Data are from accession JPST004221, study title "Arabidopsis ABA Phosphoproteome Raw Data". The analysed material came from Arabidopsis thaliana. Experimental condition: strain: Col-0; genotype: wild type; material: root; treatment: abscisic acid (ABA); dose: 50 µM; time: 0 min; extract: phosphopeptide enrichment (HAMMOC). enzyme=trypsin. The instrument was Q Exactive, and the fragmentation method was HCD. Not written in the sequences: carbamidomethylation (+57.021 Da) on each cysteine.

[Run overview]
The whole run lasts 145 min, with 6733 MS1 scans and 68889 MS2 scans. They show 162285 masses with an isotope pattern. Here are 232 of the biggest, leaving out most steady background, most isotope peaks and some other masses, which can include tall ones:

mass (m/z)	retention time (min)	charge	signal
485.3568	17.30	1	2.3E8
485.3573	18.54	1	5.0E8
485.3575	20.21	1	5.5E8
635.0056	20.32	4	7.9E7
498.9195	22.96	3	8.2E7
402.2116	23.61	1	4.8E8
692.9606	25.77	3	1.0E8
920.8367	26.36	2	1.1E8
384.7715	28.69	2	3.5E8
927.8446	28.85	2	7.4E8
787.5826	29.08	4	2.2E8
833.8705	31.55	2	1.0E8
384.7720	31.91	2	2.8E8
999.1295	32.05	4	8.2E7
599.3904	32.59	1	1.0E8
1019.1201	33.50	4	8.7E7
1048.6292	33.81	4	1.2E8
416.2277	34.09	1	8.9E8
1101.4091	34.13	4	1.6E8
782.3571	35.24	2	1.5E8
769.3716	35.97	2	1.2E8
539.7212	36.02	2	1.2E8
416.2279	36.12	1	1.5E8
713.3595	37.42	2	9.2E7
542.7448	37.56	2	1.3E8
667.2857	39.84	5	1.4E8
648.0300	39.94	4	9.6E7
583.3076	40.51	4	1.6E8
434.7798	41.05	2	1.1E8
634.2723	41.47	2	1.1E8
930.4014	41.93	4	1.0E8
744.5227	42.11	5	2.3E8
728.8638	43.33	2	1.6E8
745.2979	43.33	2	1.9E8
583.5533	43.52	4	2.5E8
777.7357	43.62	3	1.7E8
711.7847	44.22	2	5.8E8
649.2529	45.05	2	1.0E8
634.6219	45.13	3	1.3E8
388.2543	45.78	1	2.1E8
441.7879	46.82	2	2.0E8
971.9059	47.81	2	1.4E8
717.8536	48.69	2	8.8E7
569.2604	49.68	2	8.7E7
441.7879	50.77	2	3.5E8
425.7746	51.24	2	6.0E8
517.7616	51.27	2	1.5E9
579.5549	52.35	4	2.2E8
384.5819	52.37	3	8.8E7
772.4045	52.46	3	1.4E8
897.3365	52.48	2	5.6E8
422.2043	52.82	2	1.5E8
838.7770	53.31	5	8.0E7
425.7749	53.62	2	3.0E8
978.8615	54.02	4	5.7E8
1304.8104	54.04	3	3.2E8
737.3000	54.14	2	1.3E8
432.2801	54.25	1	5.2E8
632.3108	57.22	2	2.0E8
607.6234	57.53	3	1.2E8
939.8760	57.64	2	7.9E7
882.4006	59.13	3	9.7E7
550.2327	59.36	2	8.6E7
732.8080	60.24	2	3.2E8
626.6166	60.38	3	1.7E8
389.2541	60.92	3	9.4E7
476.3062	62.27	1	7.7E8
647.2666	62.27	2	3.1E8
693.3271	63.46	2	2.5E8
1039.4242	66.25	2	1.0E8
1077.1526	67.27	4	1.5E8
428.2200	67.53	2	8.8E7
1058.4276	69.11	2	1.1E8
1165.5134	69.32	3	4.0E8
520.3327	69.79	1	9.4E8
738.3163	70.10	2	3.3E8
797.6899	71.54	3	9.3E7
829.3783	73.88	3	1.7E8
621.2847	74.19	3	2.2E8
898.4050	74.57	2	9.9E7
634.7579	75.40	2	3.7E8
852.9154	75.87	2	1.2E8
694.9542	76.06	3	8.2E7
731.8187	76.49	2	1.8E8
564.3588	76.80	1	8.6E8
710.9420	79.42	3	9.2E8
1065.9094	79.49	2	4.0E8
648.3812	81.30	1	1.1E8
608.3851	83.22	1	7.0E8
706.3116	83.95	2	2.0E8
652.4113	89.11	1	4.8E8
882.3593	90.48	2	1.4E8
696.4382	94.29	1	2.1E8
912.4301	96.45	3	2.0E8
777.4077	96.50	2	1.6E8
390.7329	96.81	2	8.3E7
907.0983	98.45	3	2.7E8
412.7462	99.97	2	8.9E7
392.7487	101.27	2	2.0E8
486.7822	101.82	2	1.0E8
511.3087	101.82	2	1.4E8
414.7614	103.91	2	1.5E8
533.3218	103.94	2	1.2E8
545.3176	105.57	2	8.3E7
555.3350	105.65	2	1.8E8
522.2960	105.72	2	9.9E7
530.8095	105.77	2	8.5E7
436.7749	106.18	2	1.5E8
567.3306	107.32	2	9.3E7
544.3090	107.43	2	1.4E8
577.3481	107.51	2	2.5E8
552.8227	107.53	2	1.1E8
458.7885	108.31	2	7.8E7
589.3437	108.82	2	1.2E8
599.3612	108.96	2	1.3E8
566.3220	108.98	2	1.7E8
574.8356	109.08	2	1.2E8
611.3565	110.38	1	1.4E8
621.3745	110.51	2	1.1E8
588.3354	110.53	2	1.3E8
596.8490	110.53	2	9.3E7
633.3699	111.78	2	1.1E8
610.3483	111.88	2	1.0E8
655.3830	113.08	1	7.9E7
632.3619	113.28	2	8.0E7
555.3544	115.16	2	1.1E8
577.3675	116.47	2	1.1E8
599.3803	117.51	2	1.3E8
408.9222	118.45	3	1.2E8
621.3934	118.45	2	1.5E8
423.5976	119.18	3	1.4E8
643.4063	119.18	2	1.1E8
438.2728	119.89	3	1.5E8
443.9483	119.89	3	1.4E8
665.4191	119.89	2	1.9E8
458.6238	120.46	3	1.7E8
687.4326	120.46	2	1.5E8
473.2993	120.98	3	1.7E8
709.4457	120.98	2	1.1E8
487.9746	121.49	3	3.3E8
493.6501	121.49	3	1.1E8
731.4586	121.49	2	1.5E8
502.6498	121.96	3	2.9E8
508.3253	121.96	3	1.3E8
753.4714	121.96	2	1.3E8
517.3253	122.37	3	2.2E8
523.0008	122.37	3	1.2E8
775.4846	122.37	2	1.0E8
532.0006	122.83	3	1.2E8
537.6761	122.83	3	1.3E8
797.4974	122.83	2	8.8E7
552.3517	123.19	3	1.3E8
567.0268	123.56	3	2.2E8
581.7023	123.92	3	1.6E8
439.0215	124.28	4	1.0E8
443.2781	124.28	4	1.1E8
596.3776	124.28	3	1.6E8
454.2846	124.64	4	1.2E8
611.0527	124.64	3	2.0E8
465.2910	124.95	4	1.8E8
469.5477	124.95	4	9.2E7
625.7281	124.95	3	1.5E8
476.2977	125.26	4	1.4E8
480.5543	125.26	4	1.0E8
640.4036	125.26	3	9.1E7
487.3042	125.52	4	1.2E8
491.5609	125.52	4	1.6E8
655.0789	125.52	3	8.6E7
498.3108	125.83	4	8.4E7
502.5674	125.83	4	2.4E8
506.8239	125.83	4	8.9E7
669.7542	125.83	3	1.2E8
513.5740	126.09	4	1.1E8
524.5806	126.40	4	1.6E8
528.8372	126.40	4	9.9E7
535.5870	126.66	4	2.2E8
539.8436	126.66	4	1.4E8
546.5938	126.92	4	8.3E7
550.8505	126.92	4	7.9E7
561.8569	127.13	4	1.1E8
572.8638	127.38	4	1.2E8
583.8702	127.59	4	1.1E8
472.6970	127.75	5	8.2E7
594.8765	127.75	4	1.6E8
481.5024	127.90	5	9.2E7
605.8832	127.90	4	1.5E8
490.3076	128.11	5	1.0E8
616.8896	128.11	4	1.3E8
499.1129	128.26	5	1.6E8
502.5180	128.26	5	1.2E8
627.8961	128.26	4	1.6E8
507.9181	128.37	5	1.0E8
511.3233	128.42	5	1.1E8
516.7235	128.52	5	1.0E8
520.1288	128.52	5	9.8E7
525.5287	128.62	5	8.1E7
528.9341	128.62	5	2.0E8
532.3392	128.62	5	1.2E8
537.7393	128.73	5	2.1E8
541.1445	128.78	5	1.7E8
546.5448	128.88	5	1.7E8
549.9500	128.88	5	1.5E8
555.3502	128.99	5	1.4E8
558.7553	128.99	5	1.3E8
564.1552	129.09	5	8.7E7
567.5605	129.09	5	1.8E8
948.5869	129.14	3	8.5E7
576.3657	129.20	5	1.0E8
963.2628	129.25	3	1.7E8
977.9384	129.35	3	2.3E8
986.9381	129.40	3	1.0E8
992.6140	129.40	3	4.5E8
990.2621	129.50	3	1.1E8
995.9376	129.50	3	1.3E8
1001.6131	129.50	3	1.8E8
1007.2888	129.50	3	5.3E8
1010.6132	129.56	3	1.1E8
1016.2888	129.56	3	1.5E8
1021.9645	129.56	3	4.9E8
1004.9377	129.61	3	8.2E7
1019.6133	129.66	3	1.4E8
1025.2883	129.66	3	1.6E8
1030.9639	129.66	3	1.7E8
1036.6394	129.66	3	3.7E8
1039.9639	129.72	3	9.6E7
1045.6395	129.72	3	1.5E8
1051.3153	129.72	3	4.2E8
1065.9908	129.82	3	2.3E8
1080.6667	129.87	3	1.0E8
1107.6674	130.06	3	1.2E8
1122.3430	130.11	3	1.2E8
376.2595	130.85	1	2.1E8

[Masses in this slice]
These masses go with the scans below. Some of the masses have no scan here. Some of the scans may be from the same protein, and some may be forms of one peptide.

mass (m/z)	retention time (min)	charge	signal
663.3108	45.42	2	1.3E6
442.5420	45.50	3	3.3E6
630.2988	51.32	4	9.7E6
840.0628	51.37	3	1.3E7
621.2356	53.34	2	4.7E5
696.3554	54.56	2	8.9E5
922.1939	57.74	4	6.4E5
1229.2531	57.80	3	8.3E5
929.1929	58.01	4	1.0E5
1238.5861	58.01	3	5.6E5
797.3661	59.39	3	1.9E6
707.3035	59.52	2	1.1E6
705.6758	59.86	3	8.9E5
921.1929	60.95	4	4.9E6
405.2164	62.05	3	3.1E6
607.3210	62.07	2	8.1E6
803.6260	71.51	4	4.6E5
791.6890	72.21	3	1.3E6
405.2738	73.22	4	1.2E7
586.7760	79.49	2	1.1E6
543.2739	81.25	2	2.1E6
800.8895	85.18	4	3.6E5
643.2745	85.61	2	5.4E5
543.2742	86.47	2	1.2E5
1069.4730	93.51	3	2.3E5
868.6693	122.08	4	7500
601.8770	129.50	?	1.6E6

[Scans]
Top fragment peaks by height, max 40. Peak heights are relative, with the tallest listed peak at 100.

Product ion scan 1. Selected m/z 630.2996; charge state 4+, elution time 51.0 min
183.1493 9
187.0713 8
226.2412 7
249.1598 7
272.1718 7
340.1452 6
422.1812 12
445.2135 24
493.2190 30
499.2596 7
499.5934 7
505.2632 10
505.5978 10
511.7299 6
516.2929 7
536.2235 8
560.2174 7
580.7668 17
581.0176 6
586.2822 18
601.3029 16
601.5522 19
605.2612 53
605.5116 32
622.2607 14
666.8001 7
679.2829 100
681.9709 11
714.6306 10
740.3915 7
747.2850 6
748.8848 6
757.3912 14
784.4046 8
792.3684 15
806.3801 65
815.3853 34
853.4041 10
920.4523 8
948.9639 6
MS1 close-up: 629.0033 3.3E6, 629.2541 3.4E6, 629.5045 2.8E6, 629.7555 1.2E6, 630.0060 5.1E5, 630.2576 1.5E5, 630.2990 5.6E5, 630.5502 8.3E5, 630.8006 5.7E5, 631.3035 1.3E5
Possible sequences: {"KQEEAPST[+79.9663]PQRPLSPLGEACSR": 0.55, "KQEEAPS[+79.9663]TPQRPLSPLGEACSR": 0.35}
The site of the modification is ambiguous.
Marked peaks (best match): 187.0713 int GE, 340.1452 y6^2, 422.1812 y3, 445.2135 y8^2, 493.2190 y4, 586.2822 b5, 622.2607 y5, 666.8001 b11^2, 679.2829 y6, 784.4046 y14^2, 792.3684 y7, 806.3801 b14-18^2, 815.3853 b14^2, 853.4041 b8-98, 920.4523 b16^2, 948.9639 b17^2

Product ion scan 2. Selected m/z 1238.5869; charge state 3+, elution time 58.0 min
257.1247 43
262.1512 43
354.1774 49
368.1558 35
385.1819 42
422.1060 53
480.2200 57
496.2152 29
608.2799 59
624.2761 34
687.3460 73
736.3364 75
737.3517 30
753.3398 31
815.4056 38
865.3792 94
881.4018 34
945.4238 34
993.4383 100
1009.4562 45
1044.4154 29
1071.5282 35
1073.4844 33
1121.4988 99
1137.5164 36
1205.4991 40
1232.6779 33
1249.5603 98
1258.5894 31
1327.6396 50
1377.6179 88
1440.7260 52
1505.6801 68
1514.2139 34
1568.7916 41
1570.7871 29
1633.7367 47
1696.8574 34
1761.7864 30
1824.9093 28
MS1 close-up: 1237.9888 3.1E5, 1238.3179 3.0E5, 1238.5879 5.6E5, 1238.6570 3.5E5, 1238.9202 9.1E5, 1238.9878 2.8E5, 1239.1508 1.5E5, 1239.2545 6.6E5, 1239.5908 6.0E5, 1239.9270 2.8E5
Possible sequences: {"GYPQQIQQQQQLQQQQQQQQQQQEQQW[+31.9898]SR": 0.90}
Marked peaks: 257.1247 int QQ, 262.1512 y2, 354.1774 int PQQ, 385.1819 int QQQ, 480.2200 y3, 608.2799 y4, 687.3460 b6, 736.3364 y5, 753.3398 y11^2, 815.4056 b7, 865.3792 y6, 881.4018 y13^2, 945.4238 y14^2, 993.4383 y7, 1009.4562 y15^2, 1071.5282 b9, 1073.4844 y16^2, 1121.4988 y8, 1137.5164 y17^2, 1249.5603 y9, 1327.6396 b11, 1377.6179 y10, 1440.7260 b12, 1505.6801 y11, 1514.2139 y23^2, 1568.7916 b13, 1633.7367 y12, 1696.8574 b14, 1761.7864 y13, 1824.9093 b15

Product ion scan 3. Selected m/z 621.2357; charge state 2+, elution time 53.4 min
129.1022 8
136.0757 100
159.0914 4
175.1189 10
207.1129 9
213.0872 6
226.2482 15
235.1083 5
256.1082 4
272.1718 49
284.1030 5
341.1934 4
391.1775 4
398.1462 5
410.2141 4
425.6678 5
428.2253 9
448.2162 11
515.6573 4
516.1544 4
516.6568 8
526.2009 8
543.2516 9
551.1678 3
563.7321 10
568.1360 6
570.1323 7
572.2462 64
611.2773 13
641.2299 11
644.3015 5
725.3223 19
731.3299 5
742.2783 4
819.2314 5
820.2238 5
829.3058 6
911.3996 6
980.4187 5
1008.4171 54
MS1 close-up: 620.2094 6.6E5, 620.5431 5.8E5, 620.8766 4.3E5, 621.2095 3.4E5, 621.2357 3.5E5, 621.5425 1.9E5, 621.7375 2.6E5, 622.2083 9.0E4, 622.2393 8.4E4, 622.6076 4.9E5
Possible sequences: {"YS[+79.9663]WNYSGER": 0.99}
Marked peaks: 136.0757 Imm-Y, 159.0914 Imm-W, 175.1189 y1, 448.2162 y4, 572.2462 precursor-98^2, 611.2773 y5, 725.3223 y6, 911.3996 y7, 980.4187 y8-98

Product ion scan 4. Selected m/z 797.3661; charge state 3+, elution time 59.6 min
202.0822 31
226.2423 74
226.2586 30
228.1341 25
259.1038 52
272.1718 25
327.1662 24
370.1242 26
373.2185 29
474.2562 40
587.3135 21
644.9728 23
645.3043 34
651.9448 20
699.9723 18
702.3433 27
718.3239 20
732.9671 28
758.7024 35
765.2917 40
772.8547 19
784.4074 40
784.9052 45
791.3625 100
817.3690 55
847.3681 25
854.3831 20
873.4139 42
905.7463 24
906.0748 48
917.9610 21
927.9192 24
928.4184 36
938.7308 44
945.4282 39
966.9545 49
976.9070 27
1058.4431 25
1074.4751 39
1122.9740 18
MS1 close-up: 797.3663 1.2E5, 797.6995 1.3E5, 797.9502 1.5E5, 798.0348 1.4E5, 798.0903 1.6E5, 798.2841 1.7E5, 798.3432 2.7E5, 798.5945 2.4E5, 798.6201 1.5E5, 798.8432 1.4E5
Possible sequences: {"QEEAPST[+79.9663]PQRPLSPLGEACSR": 0.40, "QEEAPS[+79.9663]TPQRPLSPLGEACSR": 0.15}
The site of the modification is ambiguous.
Marked peaks (best match): 370.1242 b3-17, 702.3433 b13-98^2, 784.4074 y14^2, 784.9052 y14^2 M+1, 791.3625 precursor-18^3, 917.9610 y17-98^2, 966.9545 y17^2

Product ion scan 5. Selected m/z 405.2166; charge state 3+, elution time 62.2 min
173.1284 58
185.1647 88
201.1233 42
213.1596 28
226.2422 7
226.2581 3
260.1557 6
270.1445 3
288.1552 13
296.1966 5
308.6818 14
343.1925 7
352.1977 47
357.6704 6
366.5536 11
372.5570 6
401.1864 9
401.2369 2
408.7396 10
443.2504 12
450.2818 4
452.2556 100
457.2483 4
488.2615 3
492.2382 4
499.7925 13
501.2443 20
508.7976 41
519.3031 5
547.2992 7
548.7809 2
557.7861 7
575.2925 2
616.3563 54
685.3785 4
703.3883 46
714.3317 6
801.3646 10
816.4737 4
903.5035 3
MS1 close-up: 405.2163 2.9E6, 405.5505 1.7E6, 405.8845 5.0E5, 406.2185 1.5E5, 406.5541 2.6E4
Possible sequences: {"VLSLSPS[+79.9663]FRK": 0.99}
Marked peaks: 173.1284 int LS-28, 185.1647 a2, 201.1233 int LS, 213.1596 b2, 260.1557 y4-98^2, 270.1445 int SLS-18, 288.1552 int SLS, 308.6818 y5-98^2, 352.1977 y6-98^2, 357.6704 y5^2, 372.5570 precursor-98^3, 401.1864 y6^2, 401.2369 int LSLS, 408.7396 y7-98^2, 450.2818 y3, 452.2556 y8-98^2, 492.2382 y8-18^2, 501.2443 y8^2, 508.7976 y9-98^2, 519.3031 y4-98, 548.7809 y9-18^2, 557.7861 y9^2, 616.3563 y5-98, 703.3883 y6-98, 714.3317 y5, 801.3646 y6, 816.4737 y7-98, 903.5035 y8-98

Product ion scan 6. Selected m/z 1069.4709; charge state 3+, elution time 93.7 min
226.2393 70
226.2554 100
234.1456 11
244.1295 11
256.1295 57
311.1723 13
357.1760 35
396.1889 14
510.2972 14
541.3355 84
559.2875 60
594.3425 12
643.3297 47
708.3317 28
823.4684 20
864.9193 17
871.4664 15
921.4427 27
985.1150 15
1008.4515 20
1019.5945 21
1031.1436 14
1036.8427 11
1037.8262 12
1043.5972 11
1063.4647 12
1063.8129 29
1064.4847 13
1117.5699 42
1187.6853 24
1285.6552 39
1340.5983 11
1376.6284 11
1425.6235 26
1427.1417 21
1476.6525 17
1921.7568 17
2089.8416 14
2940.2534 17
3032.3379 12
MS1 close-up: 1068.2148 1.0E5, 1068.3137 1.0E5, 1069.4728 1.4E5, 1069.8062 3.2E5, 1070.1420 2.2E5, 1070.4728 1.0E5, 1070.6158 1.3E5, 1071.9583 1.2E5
Possible sequences: {"[+42.0106]-AAATGNDDNGCFDKPESEPAPVNVS[+79.9663]PPLSK": 0.90}
Marked peaks: 234.1456 y2, 244.1295 int DK, 256.1295 b3, 311.1723 int PVN, 357.1760 b4, 396.1889 b5-18, 510.2972 y10-98^2, 541.3355 y5, 559.2875 y10^2, 594.3425 y12-98^2, 643.3297 y12^2, 708.3317 y6, 823.4684 y8-98, 921.4427 y8, 1019.5945 y10-98, 1063.4647 precursor-18^3, 1117.5699 y10, 1187.6853 y12-98, 1285.6552 y12, 1376.6284 y26-98^2, 1425.6235 y26^2, 1427.1417 y27-98^2, 1921.7568 b18, 2089.8416 b20

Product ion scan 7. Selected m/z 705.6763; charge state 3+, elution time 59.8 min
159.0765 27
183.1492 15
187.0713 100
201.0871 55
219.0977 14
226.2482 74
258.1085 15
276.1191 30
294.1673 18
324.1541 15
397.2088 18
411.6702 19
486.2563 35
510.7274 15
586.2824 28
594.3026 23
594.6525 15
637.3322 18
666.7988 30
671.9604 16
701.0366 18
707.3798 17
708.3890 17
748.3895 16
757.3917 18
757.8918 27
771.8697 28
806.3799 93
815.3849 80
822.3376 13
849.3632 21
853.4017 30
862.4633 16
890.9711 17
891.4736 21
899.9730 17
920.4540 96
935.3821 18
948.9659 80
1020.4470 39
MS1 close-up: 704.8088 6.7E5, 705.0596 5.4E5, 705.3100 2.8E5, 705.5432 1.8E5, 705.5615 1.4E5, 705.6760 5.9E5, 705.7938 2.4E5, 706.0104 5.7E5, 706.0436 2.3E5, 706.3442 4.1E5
Possible sequences: {"KQEEAPST[+79.9663]PQRPLSPLGEA": 0.45, "KQEEAPS[+79.9663]TPQRPLSPLGEA": 0.40}
The site of the modification is ambiguous.
Marked peaks (best match): 159.0765 int GE-28, 187.0713 int GE, 201.0871 y2-18, 219.0977 y2, 258.1085 y3-18, 276.1191 y3, 397.2088 int PLGE, 486.2563 y5, 586.2824 b5, 666.7988 b11^2, 771.8697 b13^2, 806.3799 b14-18^2, 815.3849 b14^2, 853.4017 b8-98, 899.9730 b17-98^2, 920.4540 b16^2, 948.9659 b17^2

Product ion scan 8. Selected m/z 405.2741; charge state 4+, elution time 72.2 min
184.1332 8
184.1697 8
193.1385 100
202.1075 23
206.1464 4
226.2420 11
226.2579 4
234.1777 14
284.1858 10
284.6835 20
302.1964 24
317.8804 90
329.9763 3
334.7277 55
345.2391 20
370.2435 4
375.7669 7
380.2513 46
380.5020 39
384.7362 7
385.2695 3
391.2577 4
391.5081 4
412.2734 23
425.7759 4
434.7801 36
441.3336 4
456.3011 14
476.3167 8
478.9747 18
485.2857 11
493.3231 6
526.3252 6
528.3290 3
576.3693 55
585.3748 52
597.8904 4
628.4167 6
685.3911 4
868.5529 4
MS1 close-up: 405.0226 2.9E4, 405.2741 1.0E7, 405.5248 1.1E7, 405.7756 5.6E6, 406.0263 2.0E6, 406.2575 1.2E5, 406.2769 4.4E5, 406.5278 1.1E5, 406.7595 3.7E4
Possible sequences: unidentified

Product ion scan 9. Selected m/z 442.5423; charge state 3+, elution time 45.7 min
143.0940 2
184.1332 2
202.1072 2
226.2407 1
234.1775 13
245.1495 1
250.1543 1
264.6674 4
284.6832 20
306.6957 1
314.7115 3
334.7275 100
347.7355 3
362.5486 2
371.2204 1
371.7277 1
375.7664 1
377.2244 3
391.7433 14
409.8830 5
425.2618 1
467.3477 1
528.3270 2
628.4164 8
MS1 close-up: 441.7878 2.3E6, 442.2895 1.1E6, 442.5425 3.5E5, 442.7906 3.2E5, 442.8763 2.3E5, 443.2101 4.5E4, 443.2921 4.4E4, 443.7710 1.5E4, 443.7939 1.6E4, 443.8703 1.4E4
Possible sequences: {"S[+79.9663]LRTS[+79.9663]PVHLR": 0.35, "SLRT[+79.9663]S[+79.9663]PVHLR": 0.20}
The site of the modification is ambiguous.
Marked peaks (best match): 409.8830 precursor-98^3, 425.2618 y3

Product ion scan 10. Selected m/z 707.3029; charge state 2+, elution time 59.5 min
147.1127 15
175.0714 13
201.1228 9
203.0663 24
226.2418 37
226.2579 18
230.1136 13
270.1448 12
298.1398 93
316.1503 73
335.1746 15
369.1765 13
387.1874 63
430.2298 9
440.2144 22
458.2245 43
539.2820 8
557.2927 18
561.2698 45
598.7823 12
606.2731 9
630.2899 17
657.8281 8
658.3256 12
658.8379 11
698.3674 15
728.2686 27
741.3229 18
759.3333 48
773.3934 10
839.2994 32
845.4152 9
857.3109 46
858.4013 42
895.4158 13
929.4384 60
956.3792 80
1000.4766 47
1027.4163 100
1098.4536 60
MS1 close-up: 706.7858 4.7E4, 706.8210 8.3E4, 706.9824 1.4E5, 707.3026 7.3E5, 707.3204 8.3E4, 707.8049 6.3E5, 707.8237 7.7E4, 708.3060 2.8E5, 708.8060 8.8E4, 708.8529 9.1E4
Possible sequences: {"DSLAAVES[+79.9663]PEGMK": 0.99}
Marked peaks: 147.1127 y1, 175.0714 a2, 201.1228 int SL, 203.0663 b2, 298.1398 b3-18, 316.1503 b3, 335.1746 y3, 369.1765 b4-18, 387.1874 b4, 430.2298 a5, 440.2144 b5-18, 458.2245 b5, 539.2820 b6-18, 557.2927 b6, 561.2698 y5, 606.2731 y11^2, 630.2899 y6-98, 728.2686 y6, 759.3333 y7-98, 839.2994 y7-18, 857.3109 y7, 858.4013 y8-98, 929.4384 y9-98, 956.3792 y8, 1000.4766 y10-98, 1027.4163 y9, 1098.4536 y10

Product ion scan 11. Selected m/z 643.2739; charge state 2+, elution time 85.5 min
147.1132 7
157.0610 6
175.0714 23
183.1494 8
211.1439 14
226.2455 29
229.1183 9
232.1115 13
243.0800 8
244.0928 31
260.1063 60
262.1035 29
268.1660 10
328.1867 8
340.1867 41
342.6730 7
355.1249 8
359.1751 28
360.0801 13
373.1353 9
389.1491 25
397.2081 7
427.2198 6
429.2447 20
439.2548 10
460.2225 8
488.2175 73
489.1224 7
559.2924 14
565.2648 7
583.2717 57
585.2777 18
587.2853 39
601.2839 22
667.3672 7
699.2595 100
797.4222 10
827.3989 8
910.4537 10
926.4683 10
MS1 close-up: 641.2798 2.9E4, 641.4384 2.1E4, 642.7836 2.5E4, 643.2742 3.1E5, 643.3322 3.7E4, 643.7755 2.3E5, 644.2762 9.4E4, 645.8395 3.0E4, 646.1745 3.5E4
Possible sequences: {"VCVEVPLESS[+79.9663]S": 0.50, "VCVEVPLES[+79.9663]SS": 0.30, "VCVEVPLESSS[+79.9663]": 0.15}
The site of the modification is ambiguous.
Marked peaks (best match): 175.0714 y2-98, 183.1494 int PL-28, 211.1439 int PL, 229.1183 int VE, 232.1115 a2, 260.1063 b2, 262.1035 y3-98, 328.1867 int VEV, 340.1867 int PLE, 359.1751 b3, 360.0801 y3, 389.1491 int CVE, 427.2198 int PLES, 439.2548 int EVPL, 460.2225 a4, 488.2175 b4, 489.1224 y4, 559.2924 a5, 587.2853 b5, 601.2839 y6-98, 699.2595 y6, 797.4222 b7, 926.4683 b8

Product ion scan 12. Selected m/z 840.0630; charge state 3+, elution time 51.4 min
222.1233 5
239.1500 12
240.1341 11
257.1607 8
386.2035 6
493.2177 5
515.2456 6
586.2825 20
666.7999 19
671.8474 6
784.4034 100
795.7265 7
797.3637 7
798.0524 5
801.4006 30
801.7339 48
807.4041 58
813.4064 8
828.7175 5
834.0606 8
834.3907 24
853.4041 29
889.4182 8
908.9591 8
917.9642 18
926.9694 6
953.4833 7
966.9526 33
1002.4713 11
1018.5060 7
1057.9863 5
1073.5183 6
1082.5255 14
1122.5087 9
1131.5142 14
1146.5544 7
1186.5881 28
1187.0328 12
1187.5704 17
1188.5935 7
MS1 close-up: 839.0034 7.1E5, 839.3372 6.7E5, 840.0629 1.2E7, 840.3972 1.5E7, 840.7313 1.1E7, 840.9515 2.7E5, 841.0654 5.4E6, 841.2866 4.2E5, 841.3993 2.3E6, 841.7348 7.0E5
Possible sequences: {"KQEEAPST[+79.9663]PQRPLSPLGEACSR": 0.65, "KQEEAPS[+79.9663]TPQRPLSPLGEACSR": 0.25}
The site of the modification is ambiguous.
Marked peaks (best match): 239.1500 b2-18, 240.1341 b2-17, 257.1607 b2, 386.2035 b3, 493.2177 y4, 515.2456 b4, 586.2825 b5, 666.7999 b11^2, 671.8474 y12^2, 784.4034 y14^2, 797.3637 y21^3, 807.4041 precursor-98^3, 834.0606 precursor-18^3, 834.3907 precursor-17^3, 853.4041 b8-98, 889.4182 y8, 917.9642 y17-98^2, 953.4833 y18-98^2, 966.9526 y17^2, 1002.4713 y18^2, 1057.9863 y19-18^2, 1082.5255 y20-98^2, 1122.5087 y20-18^2, 1131.5142 y20^2, 1146.5544 y21-98^2, 1186.5881 y11, 1187.0328 y21-17^2

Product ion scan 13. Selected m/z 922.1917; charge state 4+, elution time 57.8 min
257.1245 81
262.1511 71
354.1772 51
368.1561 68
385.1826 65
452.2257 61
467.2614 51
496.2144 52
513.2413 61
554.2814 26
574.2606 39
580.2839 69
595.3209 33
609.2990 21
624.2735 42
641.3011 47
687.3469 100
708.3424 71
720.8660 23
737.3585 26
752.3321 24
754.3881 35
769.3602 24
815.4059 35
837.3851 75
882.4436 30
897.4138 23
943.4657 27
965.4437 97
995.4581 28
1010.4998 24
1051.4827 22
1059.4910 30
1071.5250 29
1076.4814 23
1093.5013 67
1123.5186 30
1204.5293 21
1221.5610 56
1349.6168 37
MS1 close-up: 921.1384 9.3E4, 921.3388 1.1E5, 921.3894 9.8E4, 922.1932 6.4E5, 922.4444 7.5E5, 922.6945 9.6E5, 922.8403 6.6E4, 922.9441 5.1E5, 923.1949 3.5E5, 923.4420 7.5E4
Compared with scan 2, this peptide measures about 28.00 Da lighter. Shared peaks include that scan's b6, b7, b9 and y2. Shifted by that mass: scan 2's y3 to 452.2257, y4 to 580.2839, y5 to 708.3424, y6 to 837.3851, y7 to 965.4437.
Possible sequences: {"GYPQQIQQQQQLQQQQQQQQQQQEQQW[+3.9949]SR": 0.90}
Marked peaks: 257.1245 int QQ, 262.1511 y2, 354.1772 int PQQ, 385.1826 int QQQ, 452.2257 y3, 467.2614 int PQQI, 513.2413 int QQQQ, 574.2606 b5, 580.2839 y4, 595.3209 int PQQIQ, 687.3469 b6, 708.3424 y5, 815.4059 b7, 837.3851 y6, 943.4657 b8, 965.4437 y7, 995.4581 y15^2, 1059.4910 y16^2, 1071.5250 b9, 1076.4814 y8-17, 1093.5013 y8, 1123.5186 y17^2, 1204.5293 y9-17, 1221.5610 y9, 1349.6168 y10

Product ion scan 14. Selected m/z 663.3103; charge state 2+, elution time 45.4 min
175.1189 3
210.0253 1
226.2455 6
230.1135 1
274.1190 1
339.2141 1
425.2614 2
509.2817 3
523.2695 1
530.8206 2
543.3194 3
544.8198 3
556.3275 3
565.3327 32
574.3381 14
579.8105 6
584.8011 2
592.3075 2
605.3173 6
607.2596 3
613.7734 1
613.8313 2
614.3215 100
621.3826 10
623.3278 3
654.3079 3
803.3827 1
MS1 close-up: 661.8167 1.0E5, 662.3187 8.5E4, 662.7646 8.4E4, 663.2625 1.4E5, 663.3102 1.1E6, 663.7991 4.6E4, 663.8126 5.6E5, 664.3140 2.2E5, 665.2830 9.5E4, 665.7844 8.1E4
Possible sequences: {"S[+79.9663]LRTS[+79.9663]PVHLR": 0.90, "S[+79.9663]LRT[+79.9663]SPVHLR": 0.05}
The site of the modification is ambiguous.
Marked peaks (best match): 175.1189 y1, 339.2141 b3-98, 425.2614 y3, 523.2695 y8^2, 530.8206 y9-98^2, 579.8105 y9^2, 607.2596 b5-98, 614.3215 precursor-98^2, 621.3826 y5, 654.3079 precursor-18^2, 803.3827 b7-98

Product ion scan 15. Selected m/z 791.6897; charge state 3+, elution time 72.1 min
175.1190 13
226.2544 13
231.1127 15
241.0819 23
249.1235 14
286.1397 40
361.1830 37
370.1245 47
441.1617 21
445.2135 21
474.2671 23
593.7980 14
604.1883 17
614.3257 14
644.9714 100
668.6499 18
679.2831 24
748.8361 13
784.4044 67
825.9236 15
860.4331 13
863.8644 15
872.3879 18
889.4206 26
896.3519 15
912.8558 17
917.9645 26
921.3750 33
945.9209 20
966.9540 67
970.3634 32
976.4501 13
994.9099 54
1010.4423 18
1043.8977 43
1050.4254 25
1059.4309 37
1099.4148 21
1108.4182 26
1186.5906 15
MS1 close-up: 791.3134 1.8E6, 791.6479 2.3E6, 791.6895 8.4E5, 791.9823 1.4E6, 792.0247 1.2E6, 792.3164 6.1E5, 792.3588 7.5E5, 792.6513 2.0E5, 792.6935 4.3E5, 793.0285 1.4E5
Possible sequences: {"[-17.0265]-QEEAPST[+79.9663]PQRPLSPLGEACSR": 0.98}
Marked peaks: 175.1190 y1, 241.0819 b2, 370.1245 b3, 441.1617 b4, 445.2135 y8^2, 593.7980 y11^2, 668.6499 y18^3, 679.2831 y6, 784.4044 y14^2, 825.9236 y15-98^2, 872.3879 y8-17, 889.4206 y8, 917.9645 y17-98^2, 966.9540 y17^2, 976.4501 y9, 1186.5906 y11

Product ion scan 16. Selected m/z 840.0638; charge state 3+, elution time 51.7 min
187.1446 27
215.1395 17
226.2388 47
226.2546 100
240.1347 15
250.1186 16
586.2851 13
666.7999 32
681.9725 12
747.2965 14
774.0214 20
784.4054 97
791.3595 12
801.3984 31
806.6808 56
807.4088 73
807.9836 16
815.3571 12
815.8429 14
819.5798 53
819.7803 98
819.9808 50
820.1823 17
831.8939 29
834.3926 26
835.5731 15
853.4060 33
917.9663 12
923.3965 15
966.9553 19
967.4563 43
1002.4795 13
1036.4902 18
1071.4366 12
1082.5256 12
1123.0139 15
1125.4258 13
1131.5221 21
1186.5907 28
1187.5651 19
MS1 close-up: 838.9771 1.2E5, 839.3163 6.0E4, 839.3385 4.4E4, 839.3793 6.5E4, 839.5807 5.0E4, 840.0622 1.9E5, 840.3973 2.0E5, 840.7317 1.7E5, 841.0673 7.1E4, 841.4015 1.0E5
Possible sequences: {"KQEEAPST[+79.9663]PQRPLSPLGEACSR": 0.40, "KQEEAPS[+79.9663]TPQRPLSPLGEACSR": 0.20}
The site of the modification is ambiguous.
Marked peaks (best match): 240.1347 b2-17, 586.2851 b5, 666.7999 b11^2, 784.4054 y14^2, 807.4088 precursor-98^3, 834.3926 precursor-17^3, 853.4060 b8-98, 917.9663 y17-98^2, 966.9553 y17^2, 967.4563 y17^2 M+1, 1002.4795 y18^2, 1082.5256 y20-98^2, 1123.0139 y20-17^2, 1131.5221 y20^2, 1186.5907 y11

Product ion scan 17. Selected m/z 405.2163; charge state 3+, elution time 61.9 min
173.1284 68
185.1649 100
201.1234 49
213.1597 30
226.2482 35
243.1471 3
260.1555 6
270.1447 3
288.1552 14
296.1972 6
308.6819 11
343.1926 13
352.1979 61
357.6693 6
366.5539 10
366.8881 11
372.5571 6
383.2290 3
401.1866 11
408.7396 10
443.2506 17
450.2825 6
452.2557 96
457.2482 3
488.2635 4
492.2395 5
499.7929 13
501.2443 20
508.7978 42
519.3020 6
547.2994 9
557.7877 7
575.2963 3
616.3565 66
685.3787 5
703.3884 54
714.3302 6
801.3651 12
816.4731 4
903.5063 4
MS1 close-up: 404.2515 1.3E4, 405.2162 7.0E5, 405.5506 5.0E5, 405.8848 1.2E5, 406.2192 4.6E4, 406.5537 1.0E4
Same precursor as scan 5 and at about the same time. The peaks in common include scan 5's b2, y3, y5, y5^2, y6, y6^2, y8^2 and y9^2.
Possible sequences: {"VLSLSPS[+79.9663]FRK": 0.99}
Marked peaks: 173.1284 int LS-28, 185.1649 a2, 201.1234 int LS, 213.1597 b2, 260.1555 y4-98^2, 270.1447 int SLS-18, 288.1552 int SLS, 308.6819 y5-98^2, 352.1979 y6-98^2, 357.6693 y5^2, 372.5571 precursor-98^3, 401.1866 y6^2, 408.7396 y7-98^2, 450.2825 y3, 452.2557 y8-98^2, 492.2395 y8-18^2, 501.2443 y8^2, 508.7978 y9-98^2, 519.3020 y4-98, 557.7877 y9^2, 616.3565 y5-98, 703.3884 y6-98, 714.3302 y5, 801.3651 y6, 816.4731 y7-98, 903.5063 y8-98

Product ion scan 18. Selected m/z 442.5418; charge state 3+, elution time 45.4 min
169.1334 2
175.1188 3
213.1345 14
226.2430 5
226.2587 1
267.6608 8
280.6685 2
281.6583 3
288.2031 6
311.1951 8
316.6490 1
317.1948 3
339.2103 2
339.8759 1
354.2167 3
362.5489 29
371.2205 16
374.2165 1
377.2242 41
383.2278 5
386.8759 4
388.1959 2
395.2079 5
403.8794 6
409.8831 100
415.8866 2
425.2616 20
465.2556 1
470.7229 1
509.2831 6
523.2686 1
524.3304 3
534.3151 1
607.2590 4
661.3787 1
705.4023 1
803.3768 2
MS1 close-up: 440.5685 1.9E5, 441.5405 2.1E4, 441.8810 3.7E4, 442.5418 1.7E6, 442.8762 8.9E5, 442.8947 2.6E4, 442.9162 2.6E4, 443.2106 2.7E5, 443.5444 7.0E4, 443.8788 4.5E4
Same neutral mass as scan 14, at another charge and at about the same time. The peaks in common include scan 14's y1, y3 and y8^2.
Possible sequences: {"S[+79.9663]LRTS[+79.9663]PVHLR": 0.80, "S[+79.9663]LRT[+79.9663]SPVHLR": 0.15}
The site of the modification is ambiguous.
Marked peaks (best match): 175.1188 y1, 213.1345 y3^2, 288.2031 y2, 311.1951 y5^2, 339.2103 b3-98, 386.8759 y9^3, 409.8831 precursor-98^3, 425.2616 y3, 470.7229 b8-98^2, 523.2686 y8^2, 524.3304 y4, 607.2590 b5-98, 803.3768 b7-98

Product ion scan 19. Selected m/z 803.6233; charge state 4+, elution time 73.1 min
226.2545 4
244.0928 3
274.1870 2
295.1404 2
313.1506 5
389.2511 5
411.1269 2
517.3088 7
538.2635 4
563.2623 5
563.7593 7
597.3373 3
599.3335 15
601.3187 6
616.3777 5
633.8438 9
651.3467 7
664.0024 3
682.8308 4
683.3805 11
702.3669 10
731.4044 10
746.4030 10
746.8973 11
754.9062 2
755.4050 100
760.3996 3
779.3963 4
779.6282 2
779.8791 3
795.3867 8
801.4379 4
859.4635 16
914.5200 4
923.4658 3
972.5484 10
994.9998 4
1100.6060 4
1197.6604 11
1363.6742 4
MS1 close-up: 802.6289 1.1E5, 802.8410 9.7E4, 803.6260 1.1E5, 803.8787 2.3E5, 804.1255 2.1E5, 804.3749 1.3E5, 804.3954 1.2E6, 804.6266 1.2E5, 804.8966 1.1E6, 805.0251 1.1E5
Possible sequences: {"NDNHPQRPPS[+79.9663]PPPPPSAGEVHYYPPEVR": 0.60}
Marked peaks: 274.1870 y2, 563.2623 b10-98^2, 597.3373 y5, 760.3996 y6, 923.4658 y7, 994.9998 y18^2

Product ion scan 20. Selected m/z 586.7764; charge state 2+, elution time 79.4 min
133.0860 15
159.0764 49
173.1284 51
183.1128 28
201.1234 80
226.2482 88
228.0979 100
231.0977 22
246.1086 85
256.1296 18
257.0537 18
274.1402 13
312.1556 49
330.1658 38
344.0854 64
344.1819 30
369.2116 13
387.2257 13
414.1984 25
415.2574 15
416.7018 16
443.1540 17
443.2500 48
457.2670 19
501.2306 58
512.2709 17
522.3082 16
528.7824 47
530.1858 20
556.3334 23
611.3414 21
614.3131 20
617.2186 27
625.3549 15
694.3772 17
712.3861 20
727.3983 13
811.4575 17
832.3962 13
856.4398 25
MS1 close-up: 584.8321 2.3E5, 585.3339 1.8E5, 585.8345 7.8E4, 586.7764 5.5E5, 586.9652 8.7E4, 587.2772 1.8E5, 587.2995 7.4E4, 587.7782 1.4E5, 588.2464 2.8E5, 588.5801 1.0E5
Possible sequences: {"VTELLSSVSS[+79.9663]A": 0.98}
Marked peaks: 159.0764 y2-98, 173.1284 a2, 183.1128 b2-18, 201.1234 b2, 231.0977 int TE, 246.1086 y3-98, 256.1296 int SSV-18, 257.0537 y2, 274.1402 int SSV, 312.1556 b3-18, 330.1658 b3, 344.0854 y3, 344.1819 int TEL, 387.2257 int LSSV, 415.2574 a4, 443.1540 y4, 443.2500 b4, 457.2670 int TELL, 530.1858 y5, 556.3334 b5, 617.2186 y6, 625.3549 b6-18, 712.3861 b7-18, 811.4575 b8-18

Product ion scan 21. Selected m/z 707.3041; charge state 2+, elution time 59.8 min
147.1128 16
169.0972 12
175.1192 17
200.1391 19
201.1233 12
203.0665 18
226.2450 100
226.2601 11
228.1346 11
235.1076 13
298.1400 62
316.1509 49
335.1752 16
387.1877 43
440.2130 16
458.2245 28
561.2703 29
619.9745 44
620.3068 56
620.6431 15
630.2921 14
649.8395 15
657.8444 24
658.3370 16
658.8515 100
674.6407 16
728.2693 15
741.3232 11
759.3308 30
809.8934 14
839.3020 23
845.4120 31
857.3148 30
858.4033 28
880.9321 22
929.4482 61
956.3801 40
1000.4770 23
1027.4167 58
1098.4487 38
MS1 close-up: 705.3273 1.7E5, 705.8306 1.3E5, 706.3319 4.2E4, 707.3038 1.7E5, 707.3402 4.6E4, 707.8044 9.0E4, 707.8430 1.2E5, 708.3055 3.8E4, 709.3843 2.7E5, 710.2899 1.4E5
Same precursor as scan 10 and at about the same time. Recurring here: that scan's y1, y3, y5, y6, y7, y8, y9 and y10.
Possible sequences: {"DSLAAVES[+79.9663]PEGMK": 0.99}
Marked peaks: 147.1128 y1, 201.1233 int SL, 203.0665 b2, 298.1400 b3-18, 316.1509 b3, 335.1752 y3, 387.1877 b4, 440.2130 b5-18, 458.2245 b5, 561.2703 y5, 630.2921 y6-98, 728.2693 y6, 759.3308 y7-98, 839.3020 y7-18, 857.3148 y7, 858.4033 y8-98, 929.4482 y9-98, 956.3801 y8, 1000.4770 y10-98, 1027.4167 y9, 1098.4487 y10

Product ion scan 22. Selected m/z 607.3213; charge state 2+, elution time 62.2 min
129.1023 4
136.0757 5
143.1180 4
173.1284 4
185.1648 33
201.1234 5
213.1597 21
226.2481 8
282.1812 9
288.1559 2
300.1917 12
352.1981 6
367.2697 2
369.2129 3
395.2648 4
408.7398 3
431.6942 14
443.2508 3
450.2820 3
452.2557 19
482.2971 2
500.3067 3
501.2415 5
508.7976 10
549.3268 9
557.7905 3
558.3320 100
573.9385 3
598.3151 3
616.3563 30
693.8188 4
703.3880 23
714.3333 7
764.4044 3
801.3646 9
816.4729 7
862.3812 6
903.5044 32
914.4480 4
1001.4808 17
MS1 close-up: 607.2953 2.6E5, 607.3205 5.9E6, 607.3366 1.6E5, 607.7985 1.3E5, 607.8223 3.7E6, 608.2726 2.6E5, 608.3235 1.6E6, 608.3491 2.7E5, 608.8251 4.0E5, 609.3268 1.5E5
The same neutral mass as scan 5, in a different charge state and at about the same time. The peaks in common include scan 5's b2, y3, y5, y6, y8^2 and y9^2.
Possible sequences: {"VLSLSPS[+79.9663]FRK": 0.99}
Marked peaks: 129.1023 y1-18, 173.1284 int LS-28, 185.1648 a2, 201.1234 int LS, 213.1597 b2, 282.1812 b3-18, 288.1559 int SLS, 300.1917 b3, 352.1981 y6-98^2, 395.2648 b4-18, 408.7398 y7-98^2, 450.2820 y3, 452.2557 y8-98^2, 482.2971 b5-18, 500.3067 b5, 501.2415 y8^2, 508.7976 y9-98^2, 557.7905 y9^2, 558.3320 precursor-98^2, 598.3151 precursor-18^2, 616.3563 y5-98, 703.3880 y6-98, 714.3333 y5, 801.3646 y6, 816.4729 y7-98, 903.5044 y8-98, 914.4480 y7, 1001.4808 y8

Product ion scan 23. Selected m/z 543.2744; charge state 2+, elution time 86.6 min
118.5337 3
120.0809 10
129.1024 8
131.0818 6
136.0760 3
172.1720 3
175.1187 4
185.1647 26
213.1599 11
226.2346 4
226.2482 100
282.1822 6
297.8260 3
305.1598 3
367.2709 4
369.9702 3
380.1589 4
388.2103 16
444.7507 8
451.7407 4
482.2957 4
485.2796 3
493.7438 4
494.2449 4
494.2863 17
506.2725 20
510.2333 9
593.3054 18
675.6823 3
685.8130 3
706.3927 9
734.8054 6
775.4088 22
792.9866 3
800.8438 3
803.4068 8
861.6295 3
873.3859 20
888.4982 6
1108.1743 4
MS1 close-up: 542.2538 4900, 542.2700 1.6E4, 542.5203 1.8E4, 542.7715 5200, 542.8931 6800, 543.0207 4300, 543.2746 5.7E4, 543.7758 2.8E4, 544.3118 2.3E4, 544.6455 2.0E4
Compared with scan 22, this peptide measures about 128.09 Da lighter. The peaks in common include that scan's b2. Shifted by that mass, divided by the ion's charge: scan 22's y8 to 873.3859 (y7 here), y9^2 to 493.7438 (y8^2 here).
Possible sequences: {"VLS[+79.9663]LSPSFR": 0.99}
Marked peaks: 120.0809 Imm-F, 175.1187 y1, 185.1647 a2, 213.1599 b2, 282.1822 b3-98, 305.1598 y2-17, 380.1589 b3, 388.2103 y7-98^2, 444.7507 y8-98^2, 482.2957 b5-98, 493.7438 y8^2, 494.2449 y8^2 M+1, 494.2863 precursor-98^2, 506.2725 y4, 593.3054 y5, 706.3927 y6, 775.4088 y7-98, 873.3859 y7, 888.4982 y8-98

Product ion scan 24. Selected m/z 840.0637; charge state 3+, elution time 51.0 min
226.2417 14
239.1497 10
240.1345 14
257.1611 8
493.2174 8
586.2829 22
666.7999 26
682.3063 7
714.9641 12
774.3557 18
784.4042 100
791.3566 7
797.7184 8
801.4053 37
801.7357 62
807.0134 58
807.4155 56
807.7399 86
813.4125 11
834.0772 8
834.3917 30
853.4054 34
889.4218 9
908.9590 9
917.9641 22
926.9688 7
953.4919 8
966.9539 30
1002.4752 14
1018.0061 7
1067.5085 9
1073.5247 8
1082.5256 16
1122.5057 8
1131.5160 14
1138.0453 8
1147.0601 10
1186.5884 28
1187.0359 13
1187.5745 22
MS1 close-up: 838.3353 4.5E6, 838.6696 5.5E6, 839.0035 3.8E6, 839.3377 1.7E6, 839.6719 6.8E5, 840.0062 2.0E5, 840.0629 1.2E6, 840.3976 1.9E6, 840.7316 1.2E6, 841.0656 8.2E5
Compared with scan 15, the neutral mass is about 145.12 Da heavier. Recurring here: scan 15's y8, y11, y14^2 and y17^2. Shifted by that mass: scan 15's b4 to 586.2829 (b5 here).
Possible sequences: {"KQEEAPST[+79.9663]PQRPLSPLGEACSR": 0.65, "KQEEAPS[+79.9663]TPQRPLSPLGEACSR": 0.25}
The site of the modification is ambiguous.
Marked peaks (best match): 239.1497 b2-18, 240.1345 b2-17, 257.1611 b2, 493.2174 y4, 586.2829 b5, 666.7999 b11^2, 774.3557 y7-18, 784.4042 y14^2, 834.3917 precursor-17^3, 853.4054 b8-98, 889.4218 y8, 917.9641 y17-98^2, 953.4919 y18-98^2, 966.9539 y17^2, 1002.4752 y18^2, 1018.0061 y19-98^2, 1082.5256 y20-98^2, 1122.5057 y20-18^2, 1131.5160 y20^2, 1186.5884 y11, 1187.0359 y21-17^2

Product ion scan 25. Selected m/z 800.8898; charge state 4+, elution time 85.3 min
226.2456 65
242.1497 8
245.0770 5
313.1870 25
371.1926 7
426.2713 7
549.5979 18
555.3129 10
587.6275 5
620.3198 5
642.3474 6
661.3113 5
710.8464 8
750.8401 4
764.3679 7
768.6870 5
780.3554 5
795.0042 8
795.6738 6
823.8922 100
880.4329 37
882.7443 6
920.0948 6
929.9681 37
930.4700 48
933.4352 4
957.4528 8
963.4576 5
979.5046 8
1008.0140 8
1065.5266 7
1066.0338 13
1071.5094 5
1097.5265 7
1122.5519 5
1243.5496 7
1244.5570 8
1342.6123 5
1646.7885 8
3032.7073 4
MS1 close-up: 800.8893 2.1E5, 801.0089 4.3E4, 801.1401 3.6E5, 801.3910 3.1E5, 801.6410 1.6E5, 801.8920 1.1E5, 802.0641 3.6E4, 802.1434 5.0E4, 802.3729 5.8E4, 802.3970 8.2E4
Possible sequences: {"ALQLESADENN[+0.9840]GVVIPEVHNSHEVENLDK": 0.95}
Marked peaks: 242.1497 int LQ, 245.0770 int DE, 313.1870 b3, 371.1926 int QLE, 426.2713 b4, 549.5979 y14^3, 555.3129 b5, 620.3198 y16^3, 642.3474 b6, 661.3113 y11^2, 710.8464 y12^2, 823.8922 y14^2, 880.4329 y15^2, 882.7443 y24^3, 929.9681 y16^2, 930.4700 y16^2 M+1, 957.4528 b9, 963.4576 y26^3, 979.5046 y17^2, 1008.0140 y18^2, 1065.5266 y19^2, 1066.0338 y19^2 M+1, 1122.5519 y20^2, 1243.5496 b12, 1244.5570 b12 M+1, 1342.6123 b13, 1646.7885 y14

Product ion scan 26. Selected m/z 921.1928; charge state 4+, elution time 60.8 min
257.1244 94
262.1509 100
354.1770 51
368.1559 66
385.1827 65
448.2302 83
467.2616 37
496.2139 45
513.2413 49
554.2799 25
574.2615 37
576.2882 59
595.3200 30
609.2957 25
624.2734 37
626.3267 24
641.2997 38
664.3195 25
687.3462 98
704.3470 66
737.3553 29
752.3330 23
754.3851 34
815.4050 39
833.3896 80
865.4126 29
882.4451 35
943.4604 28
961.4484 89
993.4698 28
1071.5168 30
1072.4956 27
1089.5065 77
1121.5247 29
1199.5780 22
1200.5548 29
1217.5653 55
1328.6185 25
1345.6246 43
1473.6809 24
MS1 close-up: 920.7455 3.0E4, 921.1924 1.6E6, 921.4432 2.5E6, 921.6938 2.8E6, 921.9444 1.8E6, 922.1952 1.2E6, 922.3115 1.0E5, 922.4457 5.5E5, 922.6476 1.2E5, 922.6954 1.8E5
Relative to scan 13, this peptide measures about 4.00 Da lighter. Recurring here: scan 13's b5, b6, b7, b8, b9 and y2. Shifted by that mass: that scan's y3 to 448.2302, y4 to 576.2882, y5 to 704.3470, y6 to 833.3896, y7 to 961.4484.
Possible sequences: {"GYPQQIQQQQQLQQQQQQQQQQQEQQWSR": 0.99}
Marked peaks: 257.1244 int QQ, 262.1509 y2, 354.1770 int PQQ, 385.1827 int QQQ, 448.2302 y3, 467.2616 int PQQI, 513.2413 int QQQQ, 574.2615 b5, 576.2882 y4, 595.3200 int PQQIQ, 687.3462 b6, 704.3470 y5, 815.4050 b7, 833.3896 y6, 943.4604 b8, 961.4484 y7, 993.4698 y15^2, 1071.5168 b9, 1089.5065 y8, 1121.5247 y17^2, 1199.5780 b10, 1217.5653 y9, 1345.6246 y10, 1473.6809 y11

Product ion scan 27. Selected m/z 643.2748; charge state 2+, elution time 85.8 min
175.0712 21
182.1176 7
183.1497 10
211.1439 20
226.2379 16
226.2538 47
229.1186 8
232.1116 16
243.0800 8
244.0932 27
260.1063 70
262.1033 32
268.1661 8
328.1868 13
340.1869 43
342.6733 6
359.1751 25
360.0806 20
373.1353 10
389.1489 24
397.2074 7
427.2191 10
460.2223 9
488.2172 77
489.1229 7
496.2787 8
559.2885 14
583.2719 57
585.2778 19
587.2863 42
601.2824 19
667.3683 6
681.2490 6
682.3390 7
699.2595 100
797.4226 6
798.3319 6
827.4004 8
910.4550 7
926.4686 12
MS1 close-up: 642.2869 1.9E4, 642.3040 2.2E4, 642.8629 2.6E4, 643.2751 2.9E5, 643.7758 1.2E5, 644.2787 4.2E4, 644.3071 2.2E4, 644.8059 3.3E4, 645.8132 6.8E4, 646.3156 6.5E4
Possible sequences: {"VCVEVPLESSS[+79.9663]": 0.40, "VCVEVPLESS[+79.9663]S": 0.35, "VCVEVPLES[+79.9663]SS": 0.25}
The site of the modification is ambiguous.
Marked peaks (best match): 175.0712 y2-98, 183.1497 int PL-28, 211.1439 int PL, 229.1186 int VE, 232.1116 a2, 260.1063 b2, 262.1033 y3-98, 328.1868 int VEV, 340.1869 int PLE, 359.1751 b3, 360.0806 y3, 389.1489 int CVE, 427.2191 int PLES, 460.2223 a4, 488.2172 b4, 489.1229 y4, 559.2885 a5, 587.2863 b5, 601.2824 y6-98, 681.2490 y6-18, 699.2595 y6, 797.4226 b7, 798.3319 y7, 926.4686 b8

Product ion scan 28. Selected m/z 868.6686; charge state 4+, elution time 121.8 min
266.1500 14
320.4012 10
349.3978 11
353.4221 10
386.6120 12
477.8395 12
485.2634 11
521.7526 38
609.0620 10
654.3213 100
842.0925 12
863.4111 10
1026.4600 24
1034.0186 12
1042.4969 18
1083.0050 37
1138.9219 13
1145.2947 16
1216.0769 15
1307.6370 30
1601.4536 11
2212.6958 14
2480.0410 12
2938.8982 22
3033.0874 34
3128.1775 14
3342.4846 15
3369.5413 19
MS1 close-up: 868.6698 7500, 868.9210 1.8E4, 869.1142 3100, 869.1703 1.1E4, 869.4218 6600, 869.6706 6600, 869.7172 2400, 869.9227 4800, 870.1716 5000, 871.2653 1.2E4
Possible sequences: no confident match

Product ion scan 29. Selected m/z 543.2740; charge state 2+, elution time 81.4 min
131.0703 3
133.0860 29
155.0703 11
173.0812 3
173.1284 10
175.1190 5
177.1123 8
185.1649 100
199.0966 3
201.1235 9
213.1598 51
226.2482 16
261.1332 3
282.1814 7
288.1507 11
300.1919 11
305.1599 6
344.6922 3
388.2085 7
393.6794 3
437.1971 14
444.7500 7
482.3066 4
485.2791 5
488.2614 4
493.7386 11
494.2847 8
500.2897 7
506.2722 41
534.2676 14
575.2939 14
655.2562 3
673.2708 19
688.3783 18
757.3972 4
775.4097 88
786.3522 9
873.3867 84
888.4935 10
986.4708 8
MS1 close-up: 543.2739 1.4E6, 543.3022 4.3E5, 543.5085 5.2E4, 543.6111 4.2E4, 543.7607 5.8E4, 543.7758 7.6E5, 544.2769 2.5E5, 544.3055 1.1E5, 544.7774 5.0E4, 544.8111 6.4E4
The same precursor as scan 23, but 5 min earlier. A modification may sit on another residue here, which would move the fragments between the two sites. Shared peaks include scan 23's b2, y1, y4, y7 and y8^2.
Possible sequences: {"VLSLS[+79.9663]PSFR": 0.99}
Marked peaks: 173.1284 int LS-28, 175.1190 y1, 185.1649 a2, 201.1235 int LS, 213.1598 b2, 282.1814 b3-18, 288.1507 y5-98^2, 300.1919 b3, 305.1599 y2-17, 344.6922 y6-98^2, 388.2085 y7-98^2, 393.6794 y6^2, 437.1971 y7^2, 444.7500 y8-98^2, 488.2614 y4-18, 493.7386 y8^2, 494.2847 precursor-98^2, 506.2722 y4, 534.2676 precursor-18^2, 575.2939 y5-98, 655.2562 y5-18, 673.2708 y5, 688.3783 y6-98, 775.4097 y7-98, 786.3522 y6, 873.3867 y7, 888.4935 y8-98, 986.4708 y8

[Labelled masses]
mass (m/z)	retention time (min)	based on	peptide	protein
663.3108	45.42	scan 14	S[+79.9663]LRTS[+79.9663]PVHLR (site uncertain)	IRE3
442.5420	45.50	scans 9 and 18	S[+79.9663]LRTS[+79.9663]PVHLR (site uncertain)	IRE3
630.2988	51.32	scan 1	KQEEAPST[+79.9663]PQRPLSPLGEACSR (site uncertain)	BSK1
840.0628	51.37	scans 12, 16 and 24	KQEEAPST[+79.9663]PQRPLSPLGEACSR (site uncertain)	BSK1
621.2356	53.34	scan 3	YS[+79.9663]WNYSGER	IRE3
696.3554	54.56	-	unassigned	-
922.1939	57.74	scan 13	GYPQQIQQQQQLQQQQQQQQQQQEQQW[+3.9949]SR	RH6
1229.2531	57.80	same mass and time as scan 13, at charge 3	GYPQQIQQQQQLQQQQQQQQQQQEQQW[+3.9949]SR	RH6
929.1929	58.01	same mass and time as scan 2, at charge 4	GYPQQIQQQQQLQQQQQQQQQQQEQQW[+31.9898]SR	RH6
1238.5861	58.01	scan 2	GYPQQIQQQQQLQQQQQQQQQQQEQQW[+31.9898]SR	RH6
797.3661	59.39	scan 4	QEEAPST[+79.9663]PQRPLSPLGEACSR (only a guess)	BSK1, if the peptide is right
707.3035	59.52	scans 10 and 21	DSLAAVES[+79.9663]PEGMK	IRE3
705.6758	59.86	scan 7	KQEEAPST[+79.9663]PQRPLSPLGEA (site uncertain)	BSK1
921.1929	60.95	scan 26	GYPQQIQQQQQLQQQQQQQQQQQEQQWSR	RH6
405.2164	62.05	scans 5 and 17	VLSLSPS[+79.9663]FRK	TPS8 (or a close relative)
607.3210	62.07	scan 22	VLSLSPS[+79.9663]FRK	TPS8 (or a close relative)
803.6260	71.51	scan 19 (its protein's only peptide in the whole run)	NDNHPQRPPS[+79.9663]PPPPPSAGEVHYYPPEVR (uncertain)	QKY, if the peptide is right (rests on one peptide)
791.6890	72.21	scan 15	[-17.0265]-QEEAPST[+79.9663]PQRPLSPLGEACSR	BSK1
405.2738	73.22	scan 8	unassigned	-
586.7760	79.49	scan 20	VTELLSSVSS[+79.9663]A	T10O22.4 (Q9LM39)
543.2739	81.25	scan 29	VLSLS[+79.9663]PSFR	TPS8 (or a close relative)
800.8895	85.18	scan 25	ALQLESADENN[+0.9840]GVVIPEVHNSHEVENLDK	T10O22.4 (Q9LM39)
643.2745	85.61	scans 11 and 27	VCVEVPLESS[+79.9663]S (site uncertain)	tRNA (guanine(9)-N(1))-methyltransferase (A0A178UF69)
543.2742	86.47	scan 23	VLS[+79.9663]LSPSFR	TPS8 (or a close relative)
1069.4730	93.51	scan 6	[+42.0106]-AAATGNDDNGCFDKPESEPAPVNVS[+79.9663]PPLSK	tRNA (guanine(9)-N(1))-methyltransferase (A0A178UF69)
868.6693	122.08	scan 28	unassigned	-
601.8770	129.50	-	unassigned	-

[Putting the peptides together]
- Scans 1, 7, 12, 15 and 24: 3 peptides of Serine/threonine-protein kinase BSK1 (BSK1, Q944A7). These scans cover residues 346-367 of its 512 residues. Scans 4 and 16 may belong here too.
- Scans 3, 10, 14, 18 and 21: 3 peptides of Probable serine/threonine protein kinase IRE3 (IRE3, F4HYG2). These scans cover residues 606-618, 811-820 and 1143-1151 of its 1235 residues. Scan 9 may belong here too.
- Scans 5, 17, 22, 23 and 29: 2 peptides of Probable alpha,alpha-trehalose-phosphate synthase [UDP-forming] 8 (TPS8, Q0WUI9). These scans cover residues 562-571 of its 856 residues. Each could also come from a close relative.
- Scans 6, 11 and 27: 2 peptides of tRNA (guanine(9)-N(1))-methyltransferase (AXX17_At5g46180, A0A178UF69). These scans cover residues 2-31 and 334-344 of its 344 residues.
- Scans 20 and 25: 2 peptides of T10O22.4 (Q9LM39). These scans cover residues 29-57 and 605-615 of its 615 residues.